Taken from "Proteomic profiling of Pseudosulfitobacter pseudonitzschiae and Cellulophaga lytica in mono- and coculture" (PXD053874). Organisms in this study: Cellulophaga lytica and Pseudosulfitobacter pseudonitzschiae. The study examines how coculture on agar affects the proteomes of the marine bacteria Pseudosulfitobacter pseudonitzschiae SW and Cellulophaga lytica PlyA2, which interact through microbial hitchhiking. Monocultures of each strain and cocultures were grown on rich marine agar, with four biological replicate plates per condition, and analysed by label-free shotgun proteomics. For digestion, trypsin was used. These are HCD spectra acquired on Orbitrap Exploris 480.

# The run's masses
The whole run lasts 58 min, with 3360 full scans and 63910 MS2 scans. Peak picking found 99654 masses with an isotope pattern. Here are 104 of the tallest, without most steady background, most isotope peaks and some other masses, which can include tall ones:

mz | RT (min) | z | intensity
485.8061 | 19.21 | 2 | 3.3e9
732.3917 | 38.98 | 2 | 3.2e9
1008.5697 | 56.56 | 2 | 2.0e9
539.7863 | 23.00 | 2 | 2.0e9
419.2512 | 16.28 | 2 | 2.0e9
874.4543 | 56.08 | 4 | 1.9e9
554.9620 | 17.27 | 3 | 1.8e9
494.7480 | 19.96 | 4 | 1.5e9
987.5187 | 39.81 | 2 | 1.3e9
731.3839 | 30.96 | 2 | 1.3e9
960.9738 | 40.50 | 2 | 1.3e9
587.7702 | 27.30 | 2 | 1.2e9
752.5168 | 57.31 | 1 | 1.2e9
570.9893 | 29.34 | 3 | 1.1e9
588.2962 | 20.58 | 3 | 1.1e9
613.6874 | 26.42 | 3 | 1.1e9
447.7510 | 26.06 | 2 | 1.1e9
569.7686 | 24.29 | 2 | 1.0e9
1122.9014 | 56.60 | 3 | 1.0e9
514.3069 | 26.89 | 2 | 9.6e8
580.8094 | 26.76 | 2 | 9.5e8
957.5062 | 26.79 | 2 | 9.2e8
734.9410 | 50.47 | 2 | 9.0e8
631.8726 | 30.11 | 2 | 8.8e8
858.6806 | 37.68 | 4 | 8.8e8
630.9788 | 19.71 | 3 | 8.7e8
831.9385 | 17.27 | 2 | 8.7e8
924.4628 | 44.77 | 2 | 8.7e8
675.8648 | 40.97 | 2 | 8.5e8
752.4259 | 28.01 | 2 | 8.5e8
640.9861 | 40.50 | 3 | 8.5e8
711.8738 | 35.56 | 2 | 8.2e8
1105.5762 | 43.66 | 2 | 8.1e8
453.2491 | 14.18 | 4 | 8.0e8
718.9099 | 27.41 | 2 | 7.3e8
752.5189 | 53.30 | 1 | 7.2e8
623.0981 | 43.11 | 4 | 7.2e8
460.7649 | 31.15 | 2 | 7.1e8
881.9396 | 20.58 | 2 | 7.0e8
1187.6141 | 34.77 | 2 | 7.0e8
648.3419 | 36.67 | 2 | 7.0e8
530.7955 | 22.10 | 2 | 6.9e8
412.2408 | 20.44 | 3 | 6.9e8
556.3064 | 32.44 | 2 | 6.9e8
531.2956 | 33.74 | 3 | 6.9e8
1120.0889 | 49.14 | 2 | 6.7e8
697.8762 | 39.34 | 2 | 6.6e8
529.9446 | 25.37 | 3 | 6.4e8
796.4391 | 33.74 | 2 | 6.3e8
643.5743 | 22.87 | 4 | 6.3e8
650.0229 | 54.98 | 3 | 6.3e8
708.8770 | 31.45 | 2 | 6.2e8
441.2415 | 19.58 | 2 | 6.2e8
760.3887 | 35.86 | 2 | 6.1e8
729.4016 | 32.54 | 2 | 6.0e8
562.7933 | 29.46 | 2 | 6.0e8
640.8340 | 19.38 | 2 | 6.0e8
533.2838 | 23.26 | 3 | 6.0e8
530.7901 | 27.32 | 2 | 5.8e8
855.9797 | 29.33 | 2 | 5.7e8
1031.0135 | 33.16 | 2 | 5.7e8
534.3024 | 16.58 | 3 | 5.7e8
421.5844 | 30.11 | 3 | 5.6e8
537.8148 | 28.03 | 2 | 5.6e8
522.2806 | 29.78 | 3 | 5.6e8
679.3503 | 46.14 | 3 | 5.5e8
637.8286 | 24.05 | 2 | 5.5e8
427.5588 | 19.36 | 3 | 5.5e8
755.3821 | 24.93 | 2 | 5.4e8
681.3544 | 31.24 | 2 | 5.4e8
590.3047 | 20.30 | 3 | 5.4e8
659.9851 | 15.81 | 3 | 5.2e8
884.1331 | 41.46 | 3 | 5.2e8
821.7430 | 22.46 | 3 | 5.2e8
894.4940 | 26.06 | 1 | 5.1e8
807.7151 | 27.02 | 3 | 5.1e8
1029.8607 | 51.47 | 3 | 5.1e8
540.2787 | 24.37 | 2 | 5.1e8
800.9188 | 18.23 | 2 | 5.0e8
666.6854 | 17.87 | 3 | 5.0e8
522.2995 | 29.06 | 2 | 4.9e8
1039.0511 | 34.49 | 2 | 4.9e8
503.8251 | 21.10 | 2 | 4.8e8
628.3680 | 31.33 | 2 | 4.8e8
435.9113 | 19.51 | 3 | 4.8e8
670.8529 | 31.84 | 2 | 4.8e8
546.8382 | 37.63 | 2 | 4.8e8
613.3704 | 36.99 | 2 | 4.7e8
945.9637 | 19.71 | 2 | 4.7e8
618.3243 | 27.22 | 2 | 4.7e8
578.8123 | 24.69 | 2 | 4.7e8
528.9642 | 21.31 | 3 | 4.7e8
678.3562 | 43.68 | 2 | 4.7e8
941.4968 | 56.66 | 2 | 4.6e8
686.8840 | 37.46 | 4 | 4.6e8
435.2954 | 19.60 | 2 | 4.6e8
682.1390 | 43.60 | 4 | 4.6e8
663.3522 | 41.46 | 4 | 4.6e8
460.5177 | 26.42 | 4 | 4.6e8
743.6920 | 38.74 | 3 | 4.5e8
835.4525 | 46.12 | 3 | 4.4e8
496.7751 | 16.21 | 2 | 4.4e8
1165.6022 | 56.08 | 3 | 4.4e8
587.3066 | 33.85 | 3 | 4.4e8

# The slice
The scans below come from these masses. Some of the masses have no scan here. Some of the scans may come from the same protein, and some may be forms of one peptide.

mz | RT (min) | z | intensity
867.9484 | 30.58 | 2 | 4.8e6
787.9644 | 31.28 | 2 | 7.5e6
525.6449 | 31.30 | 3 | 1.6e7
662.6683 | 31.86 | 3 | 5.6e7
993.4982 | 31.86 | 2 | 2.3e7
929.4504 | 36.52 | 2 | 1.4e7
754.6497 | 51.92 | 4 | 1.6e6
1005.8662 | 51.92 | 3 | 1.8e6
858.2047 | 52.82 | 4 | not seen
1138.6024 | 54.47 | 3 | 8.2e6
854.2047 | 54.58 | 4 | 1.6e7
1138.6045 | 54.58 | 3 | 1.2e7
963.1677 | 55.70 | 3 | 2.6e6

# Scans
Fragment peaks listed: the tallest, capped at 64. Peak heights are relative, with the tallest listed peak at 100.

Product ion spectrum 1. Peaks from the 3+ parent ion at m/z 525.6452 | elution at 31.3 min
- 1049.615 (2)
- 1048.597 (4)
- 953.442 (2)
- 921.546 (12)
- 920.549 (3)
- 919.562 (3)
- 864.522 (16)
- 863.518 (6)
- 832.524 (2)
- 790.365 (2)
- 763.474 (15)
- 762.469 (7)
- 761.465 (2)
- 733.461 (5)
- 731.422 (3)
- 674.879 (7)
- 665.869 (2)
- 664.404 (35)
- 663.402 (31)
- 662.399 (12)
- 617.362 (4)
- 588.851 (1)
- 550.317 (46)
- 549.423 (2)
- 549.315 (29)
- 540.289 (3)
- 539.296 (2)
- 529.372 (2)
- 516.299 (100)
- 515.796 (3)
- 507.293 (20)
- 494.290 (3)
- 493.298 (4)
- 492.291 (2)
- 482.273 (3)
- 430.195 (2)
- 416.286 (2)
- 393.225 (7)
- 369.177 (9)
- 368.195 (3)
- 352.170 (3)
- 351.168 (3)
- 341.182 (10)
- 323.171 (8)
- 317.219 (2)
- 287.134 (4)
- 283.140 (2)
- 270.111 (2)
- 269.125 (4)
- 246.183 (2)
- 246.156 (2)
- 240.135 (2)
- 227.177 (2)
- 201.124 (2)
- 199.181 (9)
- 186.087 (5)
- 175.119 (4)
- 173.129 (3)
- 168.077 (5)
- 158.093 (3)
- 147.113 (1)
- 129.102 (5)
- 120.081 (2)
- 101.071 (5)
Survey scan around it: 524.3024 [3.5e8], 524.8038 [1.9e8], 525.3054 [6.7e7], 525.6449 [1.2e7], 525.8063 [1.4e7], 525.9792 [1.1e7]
Fragment annotation:
* 147.113 = y1 +K
* 246.183 = y2 +V
* 317.219 = y3 +A
* 416.286 = y4 +V
* 529.372 = y5 +L
* 733.461 = y7 +GF
* 832.524 = y8 +V
* 919.562 = y9 +S
* 1048.597 = y10 +E
* 588.851 = y11++ +K
* 617.362 = y12++ +G
* 674.879 = y13++ +D
* 731.422 = y14++ +I
* 227.177 = b2 +II
* 129.102 = y1-H2O
* 515.796 = y10-H2O++
* 516.299 = y10-NH3++
* 665.869 = y13-H2O++
* 199.181 = a2
* 430.195 = int. DGKE
* 120.081 = imm(F)
Peptide: IIDGKESVGFLVAVK - almost certain, 99%
Source protein: Dihydrolipoyllysine-residue succinyltransferase component of 2-oxoglutarate dehydrogenase complex (Celly_1821, F0RC10)
Apparently also in the isolation window: QGTVLGVFAR, 2+, precursor 524.30. Ions: y1 175.119, b2 186.087, y2 246.156, b3 287.134, y3 393.225, y4 492.291, y5 549.315, y6 662.399, y7 761.465

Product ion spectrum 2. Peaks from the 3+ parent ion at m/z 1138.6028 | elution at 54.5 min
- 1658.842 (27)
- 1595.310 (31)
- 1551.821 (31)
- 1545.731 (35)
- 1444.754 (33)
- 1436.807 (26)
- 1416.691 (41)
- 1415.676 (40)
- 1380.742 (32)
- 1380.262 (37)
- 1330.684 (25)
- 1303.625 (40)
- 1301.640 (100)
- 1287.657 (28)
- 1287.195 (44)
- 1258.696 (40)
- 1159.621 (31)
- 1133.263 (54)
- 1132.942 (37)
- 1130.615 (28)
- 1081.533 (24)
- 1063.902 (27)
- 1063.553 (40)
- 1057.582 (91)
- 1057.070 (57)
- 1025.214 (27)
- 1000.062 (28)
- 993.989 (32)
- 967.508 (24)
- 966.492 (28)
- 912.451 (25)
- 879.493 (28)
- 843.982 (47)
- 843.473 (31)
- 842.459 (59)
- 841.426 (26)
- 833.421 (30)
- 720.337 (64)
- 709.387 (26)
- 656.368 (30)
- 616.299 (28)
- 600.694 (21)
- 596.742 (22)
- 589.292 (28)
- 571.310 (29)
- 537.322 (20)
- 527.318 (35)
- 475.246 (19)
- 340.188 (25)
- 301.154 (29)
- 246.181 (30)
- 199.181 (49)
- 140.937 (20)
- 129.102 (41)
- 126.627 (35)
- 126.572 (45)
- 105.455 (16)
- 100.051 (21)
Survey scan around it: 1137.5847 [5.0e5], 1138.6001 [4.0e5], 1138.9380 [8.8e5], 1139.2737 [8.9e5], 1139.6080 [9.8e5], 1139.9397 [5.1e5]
Fragment annotation:
* 246.181 = y2 +VK
* 475.246 = y4 +ND
* 589.292 = y5 +N
* 720.337 = y6 +M
* 833.421 = y7 +L
* 1301.640 = y11
* 1415.676 = y12 +N
* 527.318 = b5
* 656.368 = b6 +E
* 842.459 = b8 +SV
* 1159.621 = b11 +GFL
* 1258.696 = b12 +V
* 843.473 = b16++
* 1000.062 = b19++ +ALE
* 1057.070 = b20++ +N
* 129.102 = y1-H2O
* 571.310 = b11-H2O++
* 199.181 = a2
* 1132.942 = precursor-NH3+++
* 843.982 = b16++ iso1
* 1416.691 = y12 iso1
Peptide: IIDGKESVGFLVAVKEALENPEELLMNNDVK - highly likely, 90%
Source protein: Dihydrolipoyllysine-residue succinyltransferase component of 2-oxoglutarate dehydrogenase complex (Celly_1821, F0RC10)

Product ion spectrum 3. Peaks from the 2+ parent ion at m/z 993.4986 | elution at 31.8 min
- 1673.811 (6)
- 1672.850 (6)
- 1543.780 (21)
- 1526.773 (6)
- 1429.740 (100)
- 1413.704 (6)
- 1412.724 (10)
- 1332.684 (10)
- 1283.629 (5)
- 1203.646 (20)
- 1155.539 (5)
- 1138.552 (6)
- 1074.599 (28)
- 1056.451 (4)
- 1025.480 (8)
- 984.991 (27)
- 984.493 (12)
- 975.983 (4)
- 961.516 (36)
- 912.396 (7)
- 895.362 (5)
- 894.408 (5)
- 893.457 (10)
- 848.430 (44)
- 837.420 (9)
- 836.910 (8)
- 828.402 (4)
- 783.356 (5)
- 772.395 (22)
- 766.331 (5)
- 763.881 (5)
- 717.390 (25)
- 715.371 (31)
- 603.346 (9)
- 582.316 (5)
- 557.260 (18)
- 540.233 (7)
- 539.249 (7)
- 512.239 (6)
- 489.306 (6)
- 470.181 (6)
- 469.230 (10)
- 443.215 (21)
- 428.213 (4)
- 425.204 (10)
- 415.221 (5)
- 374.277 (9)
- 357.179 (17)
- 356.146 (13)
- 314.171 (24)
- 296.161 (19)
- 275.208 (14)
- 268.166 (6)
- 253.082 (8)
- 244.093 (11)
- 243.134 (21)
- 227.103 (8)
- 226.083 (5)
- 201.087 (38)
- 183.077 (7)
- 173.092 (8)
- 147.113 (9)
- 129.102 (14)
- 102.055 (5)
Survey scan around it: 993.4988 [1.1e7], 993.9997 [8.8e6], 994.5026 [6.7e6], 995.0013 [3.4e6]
Fragment annotation:
* 147.113 = y1 +K
* 275.208 = y2 +K
* 374.277 = y3 +V
* 489.306 = y4 +D
* 603.346 = y5 +N
* 717.390 = y6 +N
* 848.430 = y7 +M
* 961.516 = y8 +L
* 1074.599 = y9 +L
* 1203.646 = y10 +E
* 1332.684 = y11 +E
* 1429.740 = y12 +P
* 715.371 = y12++
* 1543.780 = y13 +N
* 772.395 = y13++
* 836.910 = y14++ +E
* 893.457 = y15++ +L
* 201.087 = b2 +EA
* 314.171 = b3 +L
* 443.215 = b4 +E
* 557.260 = b5 +N
* 783.356 = b7 +PE
* 912.396 = b8 +E
* 1025.480 = b9 +L
* 129.102 = y1-H2O
* 763.881 = y13-NH3++
* 828.402 = y14-NH3++
* 183.077 = b2-H2O
* 296.161 = b3-H2O
* 425.204 = b4-H2O
* 539.249 = b5-H2O
* 540.233 = b5-NH3
* 766.331 = b7-NH3
* 895.362 = b8-NH3
* 102.055 = a1
* 173.092 = a2
* 415.221 = a4
* 984.493 = precursor-H2O++
* 984.991 = precursor-NH3++
* 226.083 = int. EN-H2O
* 227.103 = int. PE
* 243.134 = int. LE
* 244.093 = int. EN
* 356.146 = int. PEE
* 357.179 = int. LEN
* 428.213 = int. ALEN
* 469.230 = int. PEEL
* 582.316 = int. PEELL
Peptide: EALENPEELLMNNDVKK - almost certain, 99%
Source protein: Dihydrolipoyllysine-residue succinyltransferase component of 2-oxoglutarate dehydrogenase complex (Celly_1821, F0RC10)

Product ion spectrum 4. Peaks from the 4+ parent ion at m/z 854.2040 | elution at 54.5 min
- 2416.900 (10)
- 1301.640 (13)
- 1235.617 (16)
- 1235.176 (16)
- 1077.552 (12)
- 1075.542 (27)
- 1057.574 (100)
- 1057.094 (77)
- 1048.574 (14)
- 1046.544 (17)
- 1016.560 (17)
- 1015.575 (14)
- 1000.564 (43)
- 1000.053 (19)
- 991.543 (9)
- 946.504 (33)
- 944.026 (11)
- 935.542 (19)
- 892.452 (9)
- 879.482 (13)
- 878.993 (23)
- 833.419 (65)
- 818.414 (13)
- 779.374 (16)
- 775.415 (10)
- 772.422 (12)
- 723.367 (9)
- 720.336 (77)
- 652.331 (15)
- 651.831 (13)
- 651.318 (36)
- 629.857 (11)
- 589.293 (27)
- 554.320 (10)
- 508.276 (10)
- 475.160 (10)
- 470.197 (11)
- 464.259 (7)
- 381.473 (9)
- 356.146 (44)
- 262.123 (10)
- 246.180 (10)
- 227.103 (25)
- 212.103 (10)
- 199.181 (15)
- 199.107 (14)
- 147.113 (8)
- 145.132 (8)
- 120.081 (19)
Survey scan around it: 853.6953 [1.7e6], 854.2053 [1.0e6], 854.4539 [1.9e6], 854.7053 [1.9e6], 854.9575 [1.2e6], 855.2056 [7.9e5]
Same neutral mass as scan 2, at another charge and at about the same time. Shared peaks include that scan's b19++, b20++, y2, y5, y6, y7 and y11.
Fragment annotation:
* 147.113 = y1 +K
* 246.180 = y2 +V
* 589.293 = y5 +NND
* 720.336 = y6 +M
* 833.419 = y7 +L
* 946.504 = y8 +L
* 1075.542 = y9 +E
* 1301.640 = y11 +PE
* 651.318 = y11++
* 1046.544 = b10
* 629.857 = b12++ +LV
* 878.993 = b17++
* 935.542 = b18++ +L
* 1000.053 = b19++ +E
* 1057.094 = b20++ +N
* 991.543 = b19-NH3++
* 1048.574 = b20-NH3++
* 199.181 = a2
* 199.107 = int. PE-CO
* 212.103 = int. NP
* 227.103 = int. PE
* 356.146 = int. PEE
* 475.160 = int. MNND
* 120.081 = imm(F)
Peptide: IIDGKESVGFLVAVKEALENPEELLMNNDVK - highly likely, 90%
Source protein: Dihydrolipoyllysine-residue succinyltransferase component of 2-oxoglutarate dehydrogenase complex (Celly_1821, F0RC10)

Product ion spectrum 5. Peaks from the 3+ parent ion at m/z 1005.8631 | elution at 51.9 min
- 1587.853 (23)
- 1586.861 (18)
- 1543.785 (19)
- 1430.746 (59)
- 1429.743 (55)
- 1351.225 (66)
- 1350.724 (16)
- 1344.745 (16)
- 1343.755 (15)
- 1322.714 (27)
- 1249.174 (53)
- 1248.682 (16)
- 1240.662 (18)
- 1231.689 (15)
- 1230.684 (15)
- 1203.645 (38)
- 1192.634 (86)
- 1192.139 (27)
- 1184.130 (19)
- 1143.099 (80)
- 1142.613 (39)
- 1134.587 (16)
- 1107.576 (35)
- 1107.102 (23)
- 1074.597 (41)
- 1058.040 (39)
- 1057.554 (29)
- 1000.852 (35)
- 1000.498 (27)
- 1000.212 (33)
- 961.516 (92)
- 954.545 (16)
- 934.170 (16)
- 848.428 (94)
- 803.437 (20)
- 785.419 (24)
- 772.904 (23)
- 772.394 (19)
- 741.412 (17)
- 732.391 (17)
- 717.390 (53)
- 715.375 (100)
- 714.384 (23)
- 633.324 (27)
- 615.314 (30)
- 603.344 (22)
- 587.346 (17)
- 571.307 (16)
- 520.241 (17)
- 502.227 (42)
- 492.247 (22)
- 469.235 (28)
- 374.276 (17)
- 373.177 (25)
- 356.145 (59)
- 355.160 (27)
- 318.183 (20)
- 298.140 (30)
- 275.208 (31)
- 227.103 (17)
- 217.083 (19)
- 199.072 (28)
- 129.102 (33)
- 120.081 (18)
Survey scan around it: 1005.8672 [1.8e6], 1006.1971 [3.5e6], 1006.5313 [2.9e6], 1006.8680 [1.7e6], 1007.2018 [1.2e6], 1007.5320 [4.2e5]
Relative to scan 3, this peptide measures about 1029.58 Da heavier. The peaks in common include scan 3's y7, y8, y9, y10, y12, y12++, y13 and y13++. Shifted by that mass: that scan's b2 to 1230.684 (b12 here), b3 to 1343.755 (b13 here), b5 to 1586.861 (b15 here).
Fragment annotation:
* 275.208 = y2 +KK
* 374.276 = y3 +V
* 603.344 = y5 +ND
* 717.390 = y6 +N
* 848.428 = y7 +M
* 961.516 = y8 +L
* 1074.597 = y9 +L
* 1203.645 = y10 +E
* 1429.743 = y12 +PE
* 715.375 = y12++
* 1543.785 = y13 +N
* 772.394 = y13++
* 1057.554 = y18++
* 1142.613 = y20++ +AV
* 1192.139 = y21++ +V
* 1248.682 = y22++ +L
* 1350.724 = y24++ +GF
* 217.083 = b2 +ES
* 373.177 = b4 +VG
* 520.241 = b5 +F
* 633.324 = b6 +L
* 732.391 = b7 +V
* 803.437 = b8 +A
* 1230.684 = b12
* 1343.755 = b13 +L
* 1586.861 = b15 +EN
* 129.102 = y1-H2O
* 199.072 = b2-H2O
* 298.140 = b3-H2O
* 355.160 = b4-H2O
* 502.227 = b5-H2O
* 615.314 = b6-H2O
* 714.384 = b7-H2O
* 785.419 = b8-H2O
* 571.307 = b11-H2O++
* 492.247 = a5
* 227.103 = int. PE
* 318.183 = int. GFL
* 356.145 = int. PEE
* 469.235 = int. PEEL
* 120.081 = imm(F)
* 1231.689 = b12 iso1
* 1430.746 = y12 iso1
* 1587.853 = b15 iso1
Peptide: ESVGFLVAVKEALENPEELLMNNDVKK - almost certain, 99%
Source protein: Dihydrolipoyllysine-residue succinyltransferase component of 2-oxoglutarate dehydrogenase complex (Celly_1821, F0RC10)

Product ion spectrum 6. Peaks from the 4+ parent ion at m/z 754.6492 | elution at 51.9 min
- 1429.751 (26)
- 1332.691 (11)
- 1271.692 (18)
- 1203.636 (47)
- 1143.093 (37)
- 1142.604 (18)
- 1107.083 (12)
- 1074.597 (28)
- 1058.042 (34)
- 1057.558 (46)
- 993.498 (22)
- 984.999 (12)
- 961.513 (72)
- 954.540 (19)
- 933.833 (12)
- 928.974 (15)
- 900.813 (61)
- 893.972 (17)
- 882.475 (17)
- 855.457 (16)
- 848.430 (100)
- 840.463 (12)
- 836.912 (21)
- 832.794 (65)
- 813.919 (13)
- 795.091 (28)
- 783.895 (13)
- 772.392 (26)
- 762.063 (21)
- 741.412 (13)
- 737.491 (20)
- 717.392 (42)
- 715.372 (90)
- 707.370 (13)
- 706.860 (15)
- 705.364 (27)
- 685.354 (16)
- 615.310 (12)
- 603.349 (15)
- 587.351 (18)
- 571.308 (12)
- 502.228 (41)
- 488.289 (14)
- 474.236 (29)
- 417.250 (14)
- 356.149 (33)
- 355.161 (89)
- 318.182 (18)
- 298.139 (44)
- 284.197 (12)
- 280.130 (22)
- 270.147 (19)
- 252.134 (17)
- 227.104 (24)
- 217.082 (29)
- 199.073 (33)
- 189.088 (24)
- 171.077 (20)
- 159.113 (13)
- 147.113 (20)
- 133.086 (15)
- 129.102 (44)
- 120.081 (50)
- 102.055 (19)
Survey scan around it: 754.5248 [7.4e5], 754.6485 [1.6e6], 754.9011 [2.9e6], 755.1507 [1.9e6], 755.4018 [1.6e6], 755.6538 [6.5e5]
Same neutral mass as scan 5, in a different charge state and at about the same time. Recurring here: that scan's y8, y9, y10, y12, y12++, y13++, y18++ and y20++.
Fragment annotation:
* 147.113 = y1 +K
* 603.349 = y5
* 717.392 = y6 +N
* 848.430 = y7 +M
* 961.513 = y8 +L
* 1074.597 = y9 +L
* 1203.636 = y10 +E
* 1332.691 = y11 +E
* 1429.751 = y12 +P
* 715.372 = y12++
* 772.392 = y13++ +N
* 836.912 = y14++ +E
* 928.974 = y16++ +AL
* 993.498 = y17++ +E
* 1057.558 = y18++ +K
* 705.364 = y18+++
* 1107.083 = y19++ +V
* 1142.604 = y20++ +A
* 762.063 = y20+++
* 795.091 = y21+++ +V
* 832.794 = y22+++ +L
* 900.813 = y24+++ +GF
* 933.833 = y25+++ +V
* 217.082 = b2 +ES
* 129.102 = y1-H2O
* 706.860 = y12-NH3++
* 984.999 = y17-NH3++
* 199.073 = b2-H2O
* 298.139 = b3-H2O
* 355.161 = b4-H2O
* 502.228 = b5-H2O
* 615.310 = b6-H2O
* 571.308 = b11-H2O++
* 102.055 = a1
* 189.088 = a2
* 227.104 = int. PE
* 284.197 = int. LVA
* 318.182 = int. GFL
* 417.250 = int. VGFL
* 120.081 = imm(F)
Peptide: ESVGFLVAVKEALENPEELLMNNDVKK - almost certain, 99%
Source protein: Dihydrolipoyllysine-residue succinyltransferase component of 2-oxoglutarate dehydrogenase complex (Celly_1821, F0RC10)

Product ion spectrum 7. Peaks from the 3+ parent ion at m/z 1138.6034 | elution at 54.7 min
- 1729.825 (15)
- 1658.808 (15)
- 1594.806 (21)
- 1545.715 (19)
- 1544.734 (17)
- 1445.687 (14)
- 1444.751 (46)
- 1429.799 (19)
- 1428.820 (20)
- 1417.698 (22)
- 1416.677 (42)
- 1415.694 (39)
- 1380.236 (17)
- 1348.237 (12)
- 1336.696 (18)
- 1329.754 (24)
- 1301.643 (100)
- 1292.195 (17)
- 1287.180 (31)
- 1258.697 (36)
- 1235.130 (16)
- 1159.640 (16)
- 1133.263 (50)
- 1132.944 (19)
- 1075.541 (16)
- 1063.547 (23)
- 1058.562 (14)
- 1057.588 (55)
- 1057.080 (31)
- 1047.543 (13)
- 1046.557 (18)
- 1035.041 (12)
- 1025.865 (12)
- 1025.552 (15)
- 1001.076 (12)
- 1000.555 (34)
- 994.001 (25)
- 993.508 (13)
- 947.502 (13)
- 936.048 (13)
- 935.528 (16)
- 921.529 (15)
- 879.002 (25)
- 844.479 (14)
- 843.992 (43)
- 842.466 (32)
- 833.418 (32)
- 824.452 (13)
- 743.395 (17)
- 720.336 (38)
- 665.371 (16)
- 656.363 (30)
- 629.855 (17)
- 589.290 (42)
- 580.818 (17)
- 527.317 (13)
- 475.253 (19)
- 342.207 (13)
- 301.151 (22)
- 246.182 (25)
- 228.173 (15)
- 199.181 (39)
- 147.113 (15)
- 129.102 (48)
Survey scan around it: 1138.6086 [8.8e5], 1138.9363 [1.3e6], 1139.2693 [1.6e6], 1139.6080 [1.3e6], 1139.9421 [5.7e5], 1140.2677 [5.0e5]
The same neutral mass as scan 4, in a different charge state and at about the same time. The peaks in common include that scan's b20++, y1, y2, y5, y6, y7, y9 and y11.
Fragment annotation:
* 147.113 = y1 +K
* 246.182 = y2 +V
* 475.253 = y4 +ND
* 589.290 = y5 +N
* 720.336 = y6 +M
* 833.418 = y7 +L
* 1075.541 = y9 +EL
* 1301.643 = y11 +PE
* 1415.694 = y12 +N
* 1544.734 = y13 +E
* 993.508 = y17++
* 342.207 = b3 +IID
* 527.317 = b5 +GK
* 656.363 = b6 +E
* 743.395 = b7 +S
* 842.466 = b8 +V
* 1046.557 = b10 +GF
* 1159.640 = b11 +L
* 1258.697 = b12 +V
* 629.855 = b12++
* 1329.754 = b13 +A
* 665.371 = b13++
* 1428.820 = b14 +V
* 879.002 = b17++ +KEA
* 935.528 = b18++ +L
* 1057.080 = b20++ +EN
* 129.102 = y1-H2O
* 228.173 = y2-H2O
* 824.452 = b8-H2O
* 199.181 = a2
* 1132.944 = precursor-NH3+++
* 301.151 = int. DGK
* 994.001 = y17++ iso1
* 1057.588 = b20++ iso1
Peptide: IIDGKESVGFLVAVKEALENPEELLMNNDVK - almost certain, 99%
Source protein: Dihydrolipoyllysine-residue succinyltransferase component of 2-oxoglutarate dehydrogenase complex (Celly_1821, F0RC10)

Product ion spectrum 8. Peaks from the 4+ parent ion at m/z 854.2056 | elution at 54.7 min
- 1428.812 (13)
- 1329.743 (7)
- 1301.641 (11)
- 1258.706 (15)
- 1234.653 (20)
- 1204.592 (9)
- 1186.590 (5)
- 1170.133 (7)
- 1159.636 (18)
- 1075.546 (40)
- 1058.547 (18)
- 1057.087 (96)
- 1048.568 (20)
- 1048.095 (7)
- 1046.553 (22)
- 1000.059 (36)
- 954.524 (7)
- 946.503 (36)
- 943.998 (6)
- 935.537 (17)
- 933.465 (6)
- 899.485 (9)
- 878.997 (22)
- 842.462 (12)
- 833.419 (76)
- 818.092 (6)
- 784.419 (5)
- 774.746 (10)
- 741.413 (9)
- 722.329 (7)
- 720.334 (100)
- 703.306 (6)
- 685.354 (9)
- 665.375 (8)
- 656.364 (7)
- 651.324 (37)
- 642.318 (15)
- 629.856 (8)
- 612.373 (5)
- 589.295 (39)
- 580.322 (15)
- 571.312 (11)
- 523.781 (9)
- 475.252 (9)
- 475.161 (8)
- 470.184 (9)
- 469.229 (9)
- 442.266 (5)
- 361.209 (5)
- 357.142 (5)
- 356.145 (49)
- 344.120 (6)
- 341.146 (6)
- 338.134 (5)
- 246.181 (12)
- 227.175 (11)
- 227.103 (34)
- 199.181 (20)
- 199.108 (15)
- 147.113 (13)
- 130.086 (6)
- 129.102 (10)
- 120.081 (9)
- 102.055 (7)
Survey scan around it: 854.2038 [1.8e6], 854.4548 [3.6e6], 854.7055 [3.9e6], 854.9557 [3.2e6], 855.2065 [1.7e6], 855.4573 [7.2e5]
Same neutral mass as scan 7, at another charge and at about the same time. Shared peaks include scan 7's y1, y2, y4, y5, y6, y7, y9 and y11.
Fragment annotation:
* 147.113 = y1 +K
* 246.181 = y2 +V
* 361.209 = y3 +D
* 475.252 = y4 +N
* 589.295 = y5 +N
* 720.334 = y6 +M
* 833.419 = y7 +L
* 946.503 = y8 +L
* 1075.546 = y9 +E
* 1204.592 = y10 +E
* 1301.641 = y11 +P
* 651.324 = y11++
* 227.175 = b2 +II
* 656.364 = b6
* 842.462 = b8 +SV
* 899.485 = b9 +G
* 1046.553 = b10 +F
* 523.781 = b10++
* 1159.636 = b11 +L
* 580.322 = b11++
* 1258.706 = b12 +V
* 629.856 = b12++
* 1329.743 = b13 +A
* 665.375 = b13++
* 1428.812 = b14 +V
* 878.997 = b17++ +KEA
* 935.537 = b18++ +L
* 1000.059 = b19++ +E
* 1057.087 = b20++ +N
* 1170.133 = b22++ +PE
* 1234.653 = b23++ +E
* 129.102 = y1-H2O
* 130.086 = y1-NH3
* 703.306 = y6-NH3
* 642.318 = y11-H2O++
* 571.312 = b11-H2O++
* 1048.568 = b20-NH3++
* 199.181 = a2
* 199.108 = int. PE-CO
* 227.103 = int. PE
* 338.134 = int. PEE-H2O
* 341.146 = int. ENP
* 344.120 = int. NND
* 356.145 = int. PEE
* 442.266 = int. KEAL
* 469.229 = int. PEEL
* 475.161 = int. MNND
* 102.055 = imm(E)
* 120.081 = imm(F)
Peptide: IIDGKESVGFLVAVKEALENPEELLMNNDVK - almost certain, 99%
Source protein: Dihydrolipoyllysine-residue succinyltransferase component of 2-oxoglutarate dehydrogenase complex (Celly_1821, F0RC10)

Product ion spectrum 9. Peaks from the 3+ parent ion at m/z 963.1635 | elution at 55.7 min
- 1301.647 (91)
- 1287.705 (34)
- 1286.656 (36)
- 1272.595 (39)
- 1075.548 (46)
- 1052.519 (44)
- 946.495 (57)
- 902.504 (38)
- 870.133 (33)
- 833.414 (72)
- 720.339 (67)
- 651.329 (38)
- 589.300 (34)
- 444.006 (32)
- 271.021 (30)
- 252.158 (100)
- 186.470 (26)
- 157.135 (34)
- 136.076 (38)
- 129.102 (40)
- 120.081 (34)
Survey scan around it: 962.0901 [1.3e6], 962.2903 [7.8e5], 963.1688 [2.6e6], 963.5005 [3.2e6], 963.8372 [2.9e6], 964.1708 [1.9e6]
Relative to scan 5, this peptide measures about 128.10 Da lighter. Moved by the same mass: scan 5's y6 to 589.300 (y5 here), y7 to 720.339 (y6 here), y8 to 833.414 (y7 here), y9 to 946.495 (y8 here), y10 to 1075.548 (y9 here).
Fragment annotation:
* 589.300 = y5
* 720.339 = y6 +M
* 833.414 = y7 +L
* 946.495 = y8 +L
* 1075.548 = y9 +E
* 1301.647 = y11 +PE
* 651.329 = y11++
* 902.504 = b9
* 129.102 = y1-H2O
* 120.081 = imm(F)
Peptide: ESVGFLVAVKEALENPEELLMNNDVK - highly likely, 90%
Source protein: Dihydrolipoyllysine-residue succinyltransferase component of 2-oxoglutarate dehydrogenase complex (Celly_1821, F0RC10)

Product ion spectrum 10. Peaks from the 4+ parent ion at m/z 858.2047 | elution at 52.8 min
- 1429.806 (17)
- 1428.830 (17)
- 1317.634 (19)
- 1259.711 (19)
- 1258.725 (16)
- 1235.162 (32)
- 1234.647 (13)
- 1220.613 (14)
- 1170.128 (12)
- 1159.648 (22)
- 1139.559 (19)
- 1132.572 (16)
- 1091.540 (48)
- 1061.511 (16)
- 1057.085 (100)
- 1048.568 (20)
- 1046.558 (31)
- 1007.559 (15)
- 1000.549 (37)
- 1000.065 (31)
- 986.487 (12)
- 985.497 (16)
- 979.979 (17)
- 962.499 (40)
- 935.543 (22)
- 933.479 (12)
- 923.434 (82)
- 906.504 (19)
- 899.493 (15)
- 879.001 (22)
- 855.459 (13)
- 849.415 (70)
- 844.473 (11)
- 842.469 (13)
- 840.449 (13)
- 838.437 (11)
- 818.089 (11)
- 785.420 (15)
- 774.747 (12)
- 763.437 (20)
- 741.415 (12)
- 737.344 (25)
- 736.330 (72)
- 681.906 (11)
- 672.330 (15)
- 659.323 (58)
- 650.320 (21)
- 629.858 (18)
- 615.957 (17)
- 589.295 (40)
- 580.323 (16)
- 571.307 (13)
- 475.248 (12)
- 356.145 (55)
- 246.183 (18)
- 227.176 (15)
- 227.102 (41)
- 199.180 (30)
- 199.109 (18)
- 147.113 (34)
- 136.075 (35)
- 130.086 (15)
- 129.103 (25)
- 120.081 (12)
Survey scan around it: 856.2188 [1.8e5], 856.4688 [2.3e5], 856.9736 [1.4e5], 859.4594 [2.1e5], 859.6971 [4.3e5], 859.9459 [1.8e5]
Compared with scan 8, this peptide measures about 16.00 Da heavier. The peaks in common include scan 8's b19++, b20++, b22++, b23++, y1, y2, y4 and y5. Moved by the same mass: that scan's y6 to 736.330, y7 to 849.415, y8 to 962.499, y9 to 1091.540, y11 to 1317.634.
Fragment annotation:
* 147.113 = y1 +K
* 246.183 = y2 +V
* 475.248 = y4 +ND
* 589.295 = y5 +N
* 736.330 = y6 +M[+15.9949]
* 849.415 = y7 +L
* 962.499 = y8 +L
* 1091.540 = y9 +E
* 1317.634 = y11 +PE
* 659.323 = y11++
* 227.176 = b2 +II
* 842.469 = b8
* 899.493 = b9 +G
* 1046.558 = b10 +F
* 1159.648 = b11 +L
* 580.323 = b11++
* 1258.725 = b12 +V
* 629.858 = b12++
* 1428.830 = b14 +AV
* 879.001 = b17++ +KEA
* 935.543 = b18++ +L
* 1000.065 = b19++ +E
* 1057.085 = b20++ +N
* 1170.128 = b22++ +PE
* 1234.647 = b23++ +E
* 129.103 = y1-H2O
* 130.086 = y1-NH3
* 672.330 = y6-CH4SO
* 785.420 = y7-CH4SO
* 650.320 = y11-H2O++
* 1048.568 = b20-NH3++
* 199.180 = a2
* 199.109 = int. PE-CO
* 227.102 = int. PE
* 356.145 = int. PEE
* 120.081 = imm(F)
Peptide: IIDGKESVGFLVAVKEALENPEELLM[+15.9949]NNDVK - almost certain, 99%
Source protein: Dihydrolipoyllysine-residue succinyltransferase component of 2-oxoglutarate dehydrogenase complex (Celly_1821, F0RC10)

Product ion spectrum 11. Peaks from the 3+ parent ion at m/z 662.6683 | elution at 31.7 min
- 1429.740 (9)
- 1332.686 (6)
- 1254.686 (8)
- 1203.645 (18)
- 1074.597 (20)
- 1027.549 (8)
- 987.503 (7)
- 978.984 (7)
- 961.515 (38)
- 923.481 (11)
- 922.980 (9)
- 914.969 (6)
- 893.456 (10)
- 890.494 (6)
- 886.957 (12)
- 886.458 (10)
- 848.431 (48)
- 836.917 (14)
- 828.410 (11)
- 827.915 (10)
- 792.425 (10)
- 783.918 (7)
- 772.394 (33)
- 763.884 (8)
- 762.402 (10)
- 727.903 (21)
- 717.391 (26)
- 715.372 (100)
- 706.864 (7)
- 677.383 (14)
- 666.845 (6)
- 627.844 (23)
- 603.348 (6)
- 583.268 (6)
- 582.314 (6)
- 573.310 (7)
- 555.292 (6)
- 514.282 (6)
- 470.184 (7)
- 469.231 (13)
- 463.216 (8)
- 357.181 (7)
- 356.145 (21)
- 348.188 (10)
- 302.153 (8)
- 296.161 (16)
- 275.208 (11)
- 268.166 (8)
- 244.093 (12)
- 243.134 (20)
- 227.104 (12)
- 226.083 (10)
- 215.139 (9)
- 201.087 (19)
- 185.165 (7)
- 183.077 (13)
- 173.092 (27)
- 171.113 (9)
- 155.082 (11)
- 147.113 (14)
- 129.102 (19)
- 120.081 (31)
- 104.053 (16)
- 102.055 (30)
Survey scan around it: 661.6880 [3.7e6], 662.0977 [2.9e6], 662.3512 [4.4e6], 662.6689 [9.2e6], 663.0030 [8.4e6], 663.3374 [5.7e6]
Same neutral mass as scan 3, at another charge and at about the same time. The peaks in common include that scan's y9, y10, y11, y12, y12++, y13++, y14++ and y15++.
Fragment annotation:
* 147.113 = y1 +K
* 275.208 = y2 +K
* 603.348 = y5 +NDV
* 717.391 = y6 +N
* 848.431 = y7 +M
* 961.515 = y8 +L
* 1074.597 = y9 +L
* 1203.645 = y10 +E
* 1332.686 = y11 +E
* 666.845 = y11++
* 1429.740 = y12 +P
* 715.372 = y12++
* 772.394 = y13++ +N
* 836.917 = y14++ +E
* 893.456 = y15++ +L
* 201.087 = b2 +EA
* 129.102 = y1-H2O
* 706.864 = y12-NH3++
* 763.884 = y13-NH3++
* 827.915 = y14-H2O++
* 828.410 = y14-NH3++
* 183.077 = b2-H2O
* 296.161 = b3-H2O
* 102.055 = a1
* 173.092 = a2
* 215.139 = int. LE-CO
* 226.083 = int. EN-H2O
* 227.104 = int. PE
* 243.134 = int. LE
* 244.093 = int. EN
* 356.145 = int. PEE
* 469.231 = int. PEEL
* 582.314 = int. PEELL
* 104.053 = imm(M)
Peptide: EALENPEELLMNNDVKK - almost certain, 99%
Source protein: Dihydrolipoyllysine-residue succinyltransferase component of 2-oxoglutarate dehydrogenase complex (Celly_1821, F0RC10)
Apparently also in the isolation window: IGMVTAVEFNETVGGIHKVTVDNSK, 4+, precursor 662.10. Ions: b2 171.113, b3 302.153, y3 348.188, y4 463.216, b6 573.310, y7 762.402, y8 890.494, y9 1027.549, y12 1254.686

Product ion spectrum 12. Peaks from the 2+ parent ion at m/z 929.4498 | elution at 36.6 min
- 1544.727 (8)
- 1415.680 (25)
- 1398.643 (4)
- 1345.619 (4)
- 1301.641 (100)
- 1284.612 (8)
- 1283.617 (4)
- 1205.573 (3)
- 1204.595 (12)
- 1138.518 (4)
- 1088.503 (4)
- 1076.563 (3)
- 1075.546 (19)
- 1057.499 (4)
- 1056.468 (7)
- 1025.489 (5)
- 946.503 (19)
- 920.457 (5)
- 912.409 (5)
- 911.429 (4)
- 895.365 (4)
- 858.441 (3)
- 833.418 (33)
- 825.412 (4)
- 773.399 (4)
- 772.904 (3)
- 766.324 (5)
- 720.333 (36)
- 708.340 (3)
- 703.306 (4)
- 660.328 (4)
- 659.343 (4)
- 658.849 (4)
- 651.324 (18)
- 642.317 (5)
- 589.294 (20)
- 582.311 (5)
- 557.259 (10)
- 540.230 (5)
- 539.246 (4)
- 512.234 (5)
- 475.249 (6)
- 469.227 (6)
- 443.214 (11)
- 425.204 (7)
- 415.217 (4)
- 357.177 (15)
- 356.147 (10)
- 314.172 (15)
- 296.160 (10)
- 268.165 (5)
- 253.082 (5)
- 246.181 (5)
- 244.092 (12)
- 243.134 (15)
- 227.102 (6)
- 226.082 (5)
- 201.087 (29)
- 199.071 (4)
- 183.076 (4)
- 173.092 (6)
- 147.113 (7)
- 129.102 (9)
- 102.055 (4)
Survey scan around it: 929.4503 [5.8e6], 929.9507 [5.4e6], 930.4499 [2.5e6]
Against scan 3, this peptide measures about 128.10 Da lighter. Shared peaks include scan 3's b2, b3, b4, b5, b9 and y1. Moved by the same mass: that scan's y3 to 246.181 (y2 here), y5 to 475.249 (y4 here), y6 to 589.294 (y5 here), y7 to 720.333 (y6 here), y8 to 833.418 (y7 here).
Fragment annotation:
* 147.113 = y1 +K
* 246.181 = y2 +V
* 475.249 = y4 +ND
* 589.294 = y5 +N
* 720.333 = y6 +M
* 833.418 = y7 +L
* 946.503 = y8 +L
* 1075.546 = y9 +E
* 1204.595 = y10 +E
* 1301.641 = y11 +P
* 651.324 = y11++
* 1415.680 = y12 +N
* 708.340 = y12++
* 1544.727 = y13 +E
* 201.087 = b2 +EA
* 314.172 = b3 +L
* 443.214 = b4 +E
* 557.259 = b5 +N
* 1025.489 = b9
* 129.102 = y1-H2O
* 703.306 = y6-NH3
* 1284.612 = y11-NH3
* 642.317 = y11-H2O++
* 183.076 = b2-H2O
* 296.160 = b3-H2O
* 425.204 = b4-H2O
* 539.246 = b5-H2O
* 540.230 = b5-NH3
* 766.324 = b7-NH3
* 895.365 = b8-NH3
* 102.055 = a1
* 173.092 = a2
* 415.217 = a4
* 226.082 = int. EN-H2O
* 227.102 = int. PE
* 243.134 = int. LE
* 244.092 = int. EN
* 356.147 = int. PEE
* 357.177 = int. LEN
* 469.227 = int. PEEL
* 582.311 = int. PEELL
Peptide: EALENPEELLMNNDVK - almost certain, 99%
Source protein: Dihydrolipoyllysine-residue succinyltransferase component of 2-oxoglutarate dehydrogenase complex (Celly_1821, F0RC10)

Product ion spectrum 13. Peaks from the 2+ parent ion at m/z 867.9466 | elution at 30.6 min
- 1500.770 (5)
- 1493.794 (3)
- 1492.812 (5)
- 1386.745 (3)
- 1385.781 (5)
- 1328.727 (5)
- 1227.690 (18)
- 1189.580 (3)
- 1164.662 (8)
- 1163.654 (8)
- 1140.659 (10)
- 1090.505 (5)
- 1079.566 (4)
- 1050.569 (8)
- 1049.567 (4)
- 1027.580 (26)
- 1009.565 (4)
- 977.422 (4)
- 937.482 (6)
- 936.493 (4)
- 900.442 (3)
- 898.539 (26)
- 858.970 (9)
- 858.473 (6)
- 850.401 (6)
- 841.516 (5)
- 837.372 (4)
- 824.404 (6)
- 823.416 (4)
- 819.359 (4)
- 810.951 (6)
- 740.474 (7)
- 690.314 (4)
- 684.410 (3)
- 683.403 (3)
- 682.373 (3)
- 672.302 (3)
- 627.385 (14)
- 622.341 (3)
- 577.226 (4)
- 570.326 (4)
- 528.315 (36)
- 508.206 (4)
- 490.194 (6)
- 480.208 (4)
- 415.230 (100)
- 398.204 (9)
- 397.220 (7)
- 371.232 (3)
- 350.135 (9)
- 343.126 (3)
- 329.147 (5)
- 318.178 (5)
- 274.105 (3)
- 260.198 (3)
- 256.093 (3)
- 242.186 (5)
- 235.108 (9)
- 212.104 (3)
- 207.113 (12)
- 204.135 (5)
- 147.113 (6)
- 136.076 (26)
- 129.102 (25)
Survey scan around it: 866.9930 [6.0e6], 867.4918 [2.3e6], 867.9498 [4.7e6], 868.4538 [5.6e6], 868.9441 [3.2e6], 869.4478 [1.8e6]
Fragment annotation:
* 147.113 = y1 +K
* 204.135 = y2 +G
* 318.178 = y3 +N
* 415.230 = y4 +P
* 528.315 = y5 +L
* 627.385 = y6 +V
* 740.474 = y7 +I
* 841.516 = y8 +T
* 898.539 = y9 +G
* 1027.580 = y10 +E
* 1140.659 = y11 +L
* 1227.690 = y12 +S
* 235.108 = b2 +YA
* 350.135 = b3 +D
* 508.206 = b5 +GT
* 837.372 = b8 +SLE
* 129.102 = y1-H2O
* 397.220 = y4-H2O
* 398.204 = y4-NH3
* 1009.565 = y10-H2O
* 490.194 = b5-H2O
* 577.226 = b6-H2O
* 690.314 = b7-H2O
* 819.359 = b8-H2O
* 977.422 = b10-H2O
* 1090.505 = b11-H2O
* 1189.580 = b12-H2O
* 207.113 = a2
* 480.208 = a5
* 212.104 = int. PN
* 256.093 = int. DGT-H2O
* 274.105 = int. DGT
* 371.232 = int. GTIV
* 136.076 = imm(Y)
Peptide: YADGTSLEGTIVLPNGK - highly likely, 90%
Source protein: 4Fe-4S ferredoxin iron-sulfur binding domain-containing protein (Celly_2988, F0RCS3)

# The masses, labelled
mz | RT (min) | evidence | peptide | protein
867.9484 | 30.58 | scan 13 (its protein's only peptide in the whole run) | YADGTSLEGTIVLPNGK | 4Fe-4S ferredoxin iron-sulfur binding domain-containing protein (F0RCS3) (rests on one peptide)
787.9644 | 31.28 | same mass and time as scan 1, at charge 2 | IIDGKESVGFLVAVK | Dihydrolipoyllysine-residue succinyltransferase component of 2-oxoglutarate dehydrogenase complex (F0RC10)
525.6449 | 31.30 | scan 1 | IIDGKESVGFLVAVK | Dihydrolipoyllysine-residue succinyltransferase component of 2-oxoglutarate dehydrogenase complex (F0RC10)
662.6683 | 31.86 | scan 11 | EALENPEELLMNNDVKK | Dihydrolipoyllysine-residue succinyltransferase component of 2-oxoglutarate dehydrogenase complex (F0RC10)
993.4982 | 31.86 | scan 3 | EALENPEELLMNNDVKK | Dihydrolipoyllysine-residue succinyltransferase component of 2-oxoglutarate dehydrogenase complex (F0RC10)
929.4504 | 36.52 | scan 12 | EALENPEELLMNNDVK | Dihydrolipoyllysine-residue succinyltransferase component of 2-oxoglutarate dehydrogenase complex (F0RC10)
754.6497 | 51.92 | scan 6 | ESVGFLVAVKEALENPEELLMNNDVKK | Dihydrolipoyllysine-residue succinyltransferase component of 2-oxoglutarate dehydrogenase complex (F0RC10)
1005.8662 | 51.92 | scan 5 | ESVGFLVAVKEALENPEELLMNNDVKK | Dihydrolipoyllysine-residue succinyltransferase component of 2-oxoglutarate dehydrogenase complex (F0RC10)
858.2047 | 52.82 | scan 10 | IIDGKESVGFLVAVKEALENPEELLM[+15.9949]NNDVK | Dihydrolipoyllysine-residue succinyltransferase component of 2-oxoglutarate dehydrogenase complex (F0RC10)
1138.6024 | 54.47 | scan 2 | IIDGKESVGFLVAVKEALENPEELLMNNDVK | Dihydrolipoyllysine-residue succinyltransferase component of 2-oxoglutarate dehydrogenase complex (F0RC10)
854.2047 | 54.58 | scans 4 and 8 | IIDGKESVGFLVAVKEALENPEELLMNNDVK | Dihydrolipoyllysine-residue succinyltransferase component of 2-oxoglutarate dehydrogenase complex (F0RC10)
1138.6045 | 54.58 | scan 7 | IIDGKESVGFLVAVKEALENPEELLMNNDVK | Dihydrolipoyllysine-residue succinyltransferase component of 2-oxoglutarate dehydrogenase complex (F0RC10)
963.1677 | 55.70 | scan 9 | ESVGFLVAVKEALENPEELLMNNDVK | Dihydrolipoyllysine-residue succinyltransferase component of 2-oxoglutarate dehydrogenase complex (F0RC10)

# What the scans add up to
- Scans 1, 2, 3, 4, 5, 6, 7, 8, 9, 10, 11 and 12: 6 peptides of Dihydrolipoyllysine-residue succinyltransferase component of 2-oxoglutarate dehydrogenase complex (Celly_1821, F0RC10). These scans cover residues 371-402 of its 406 residues.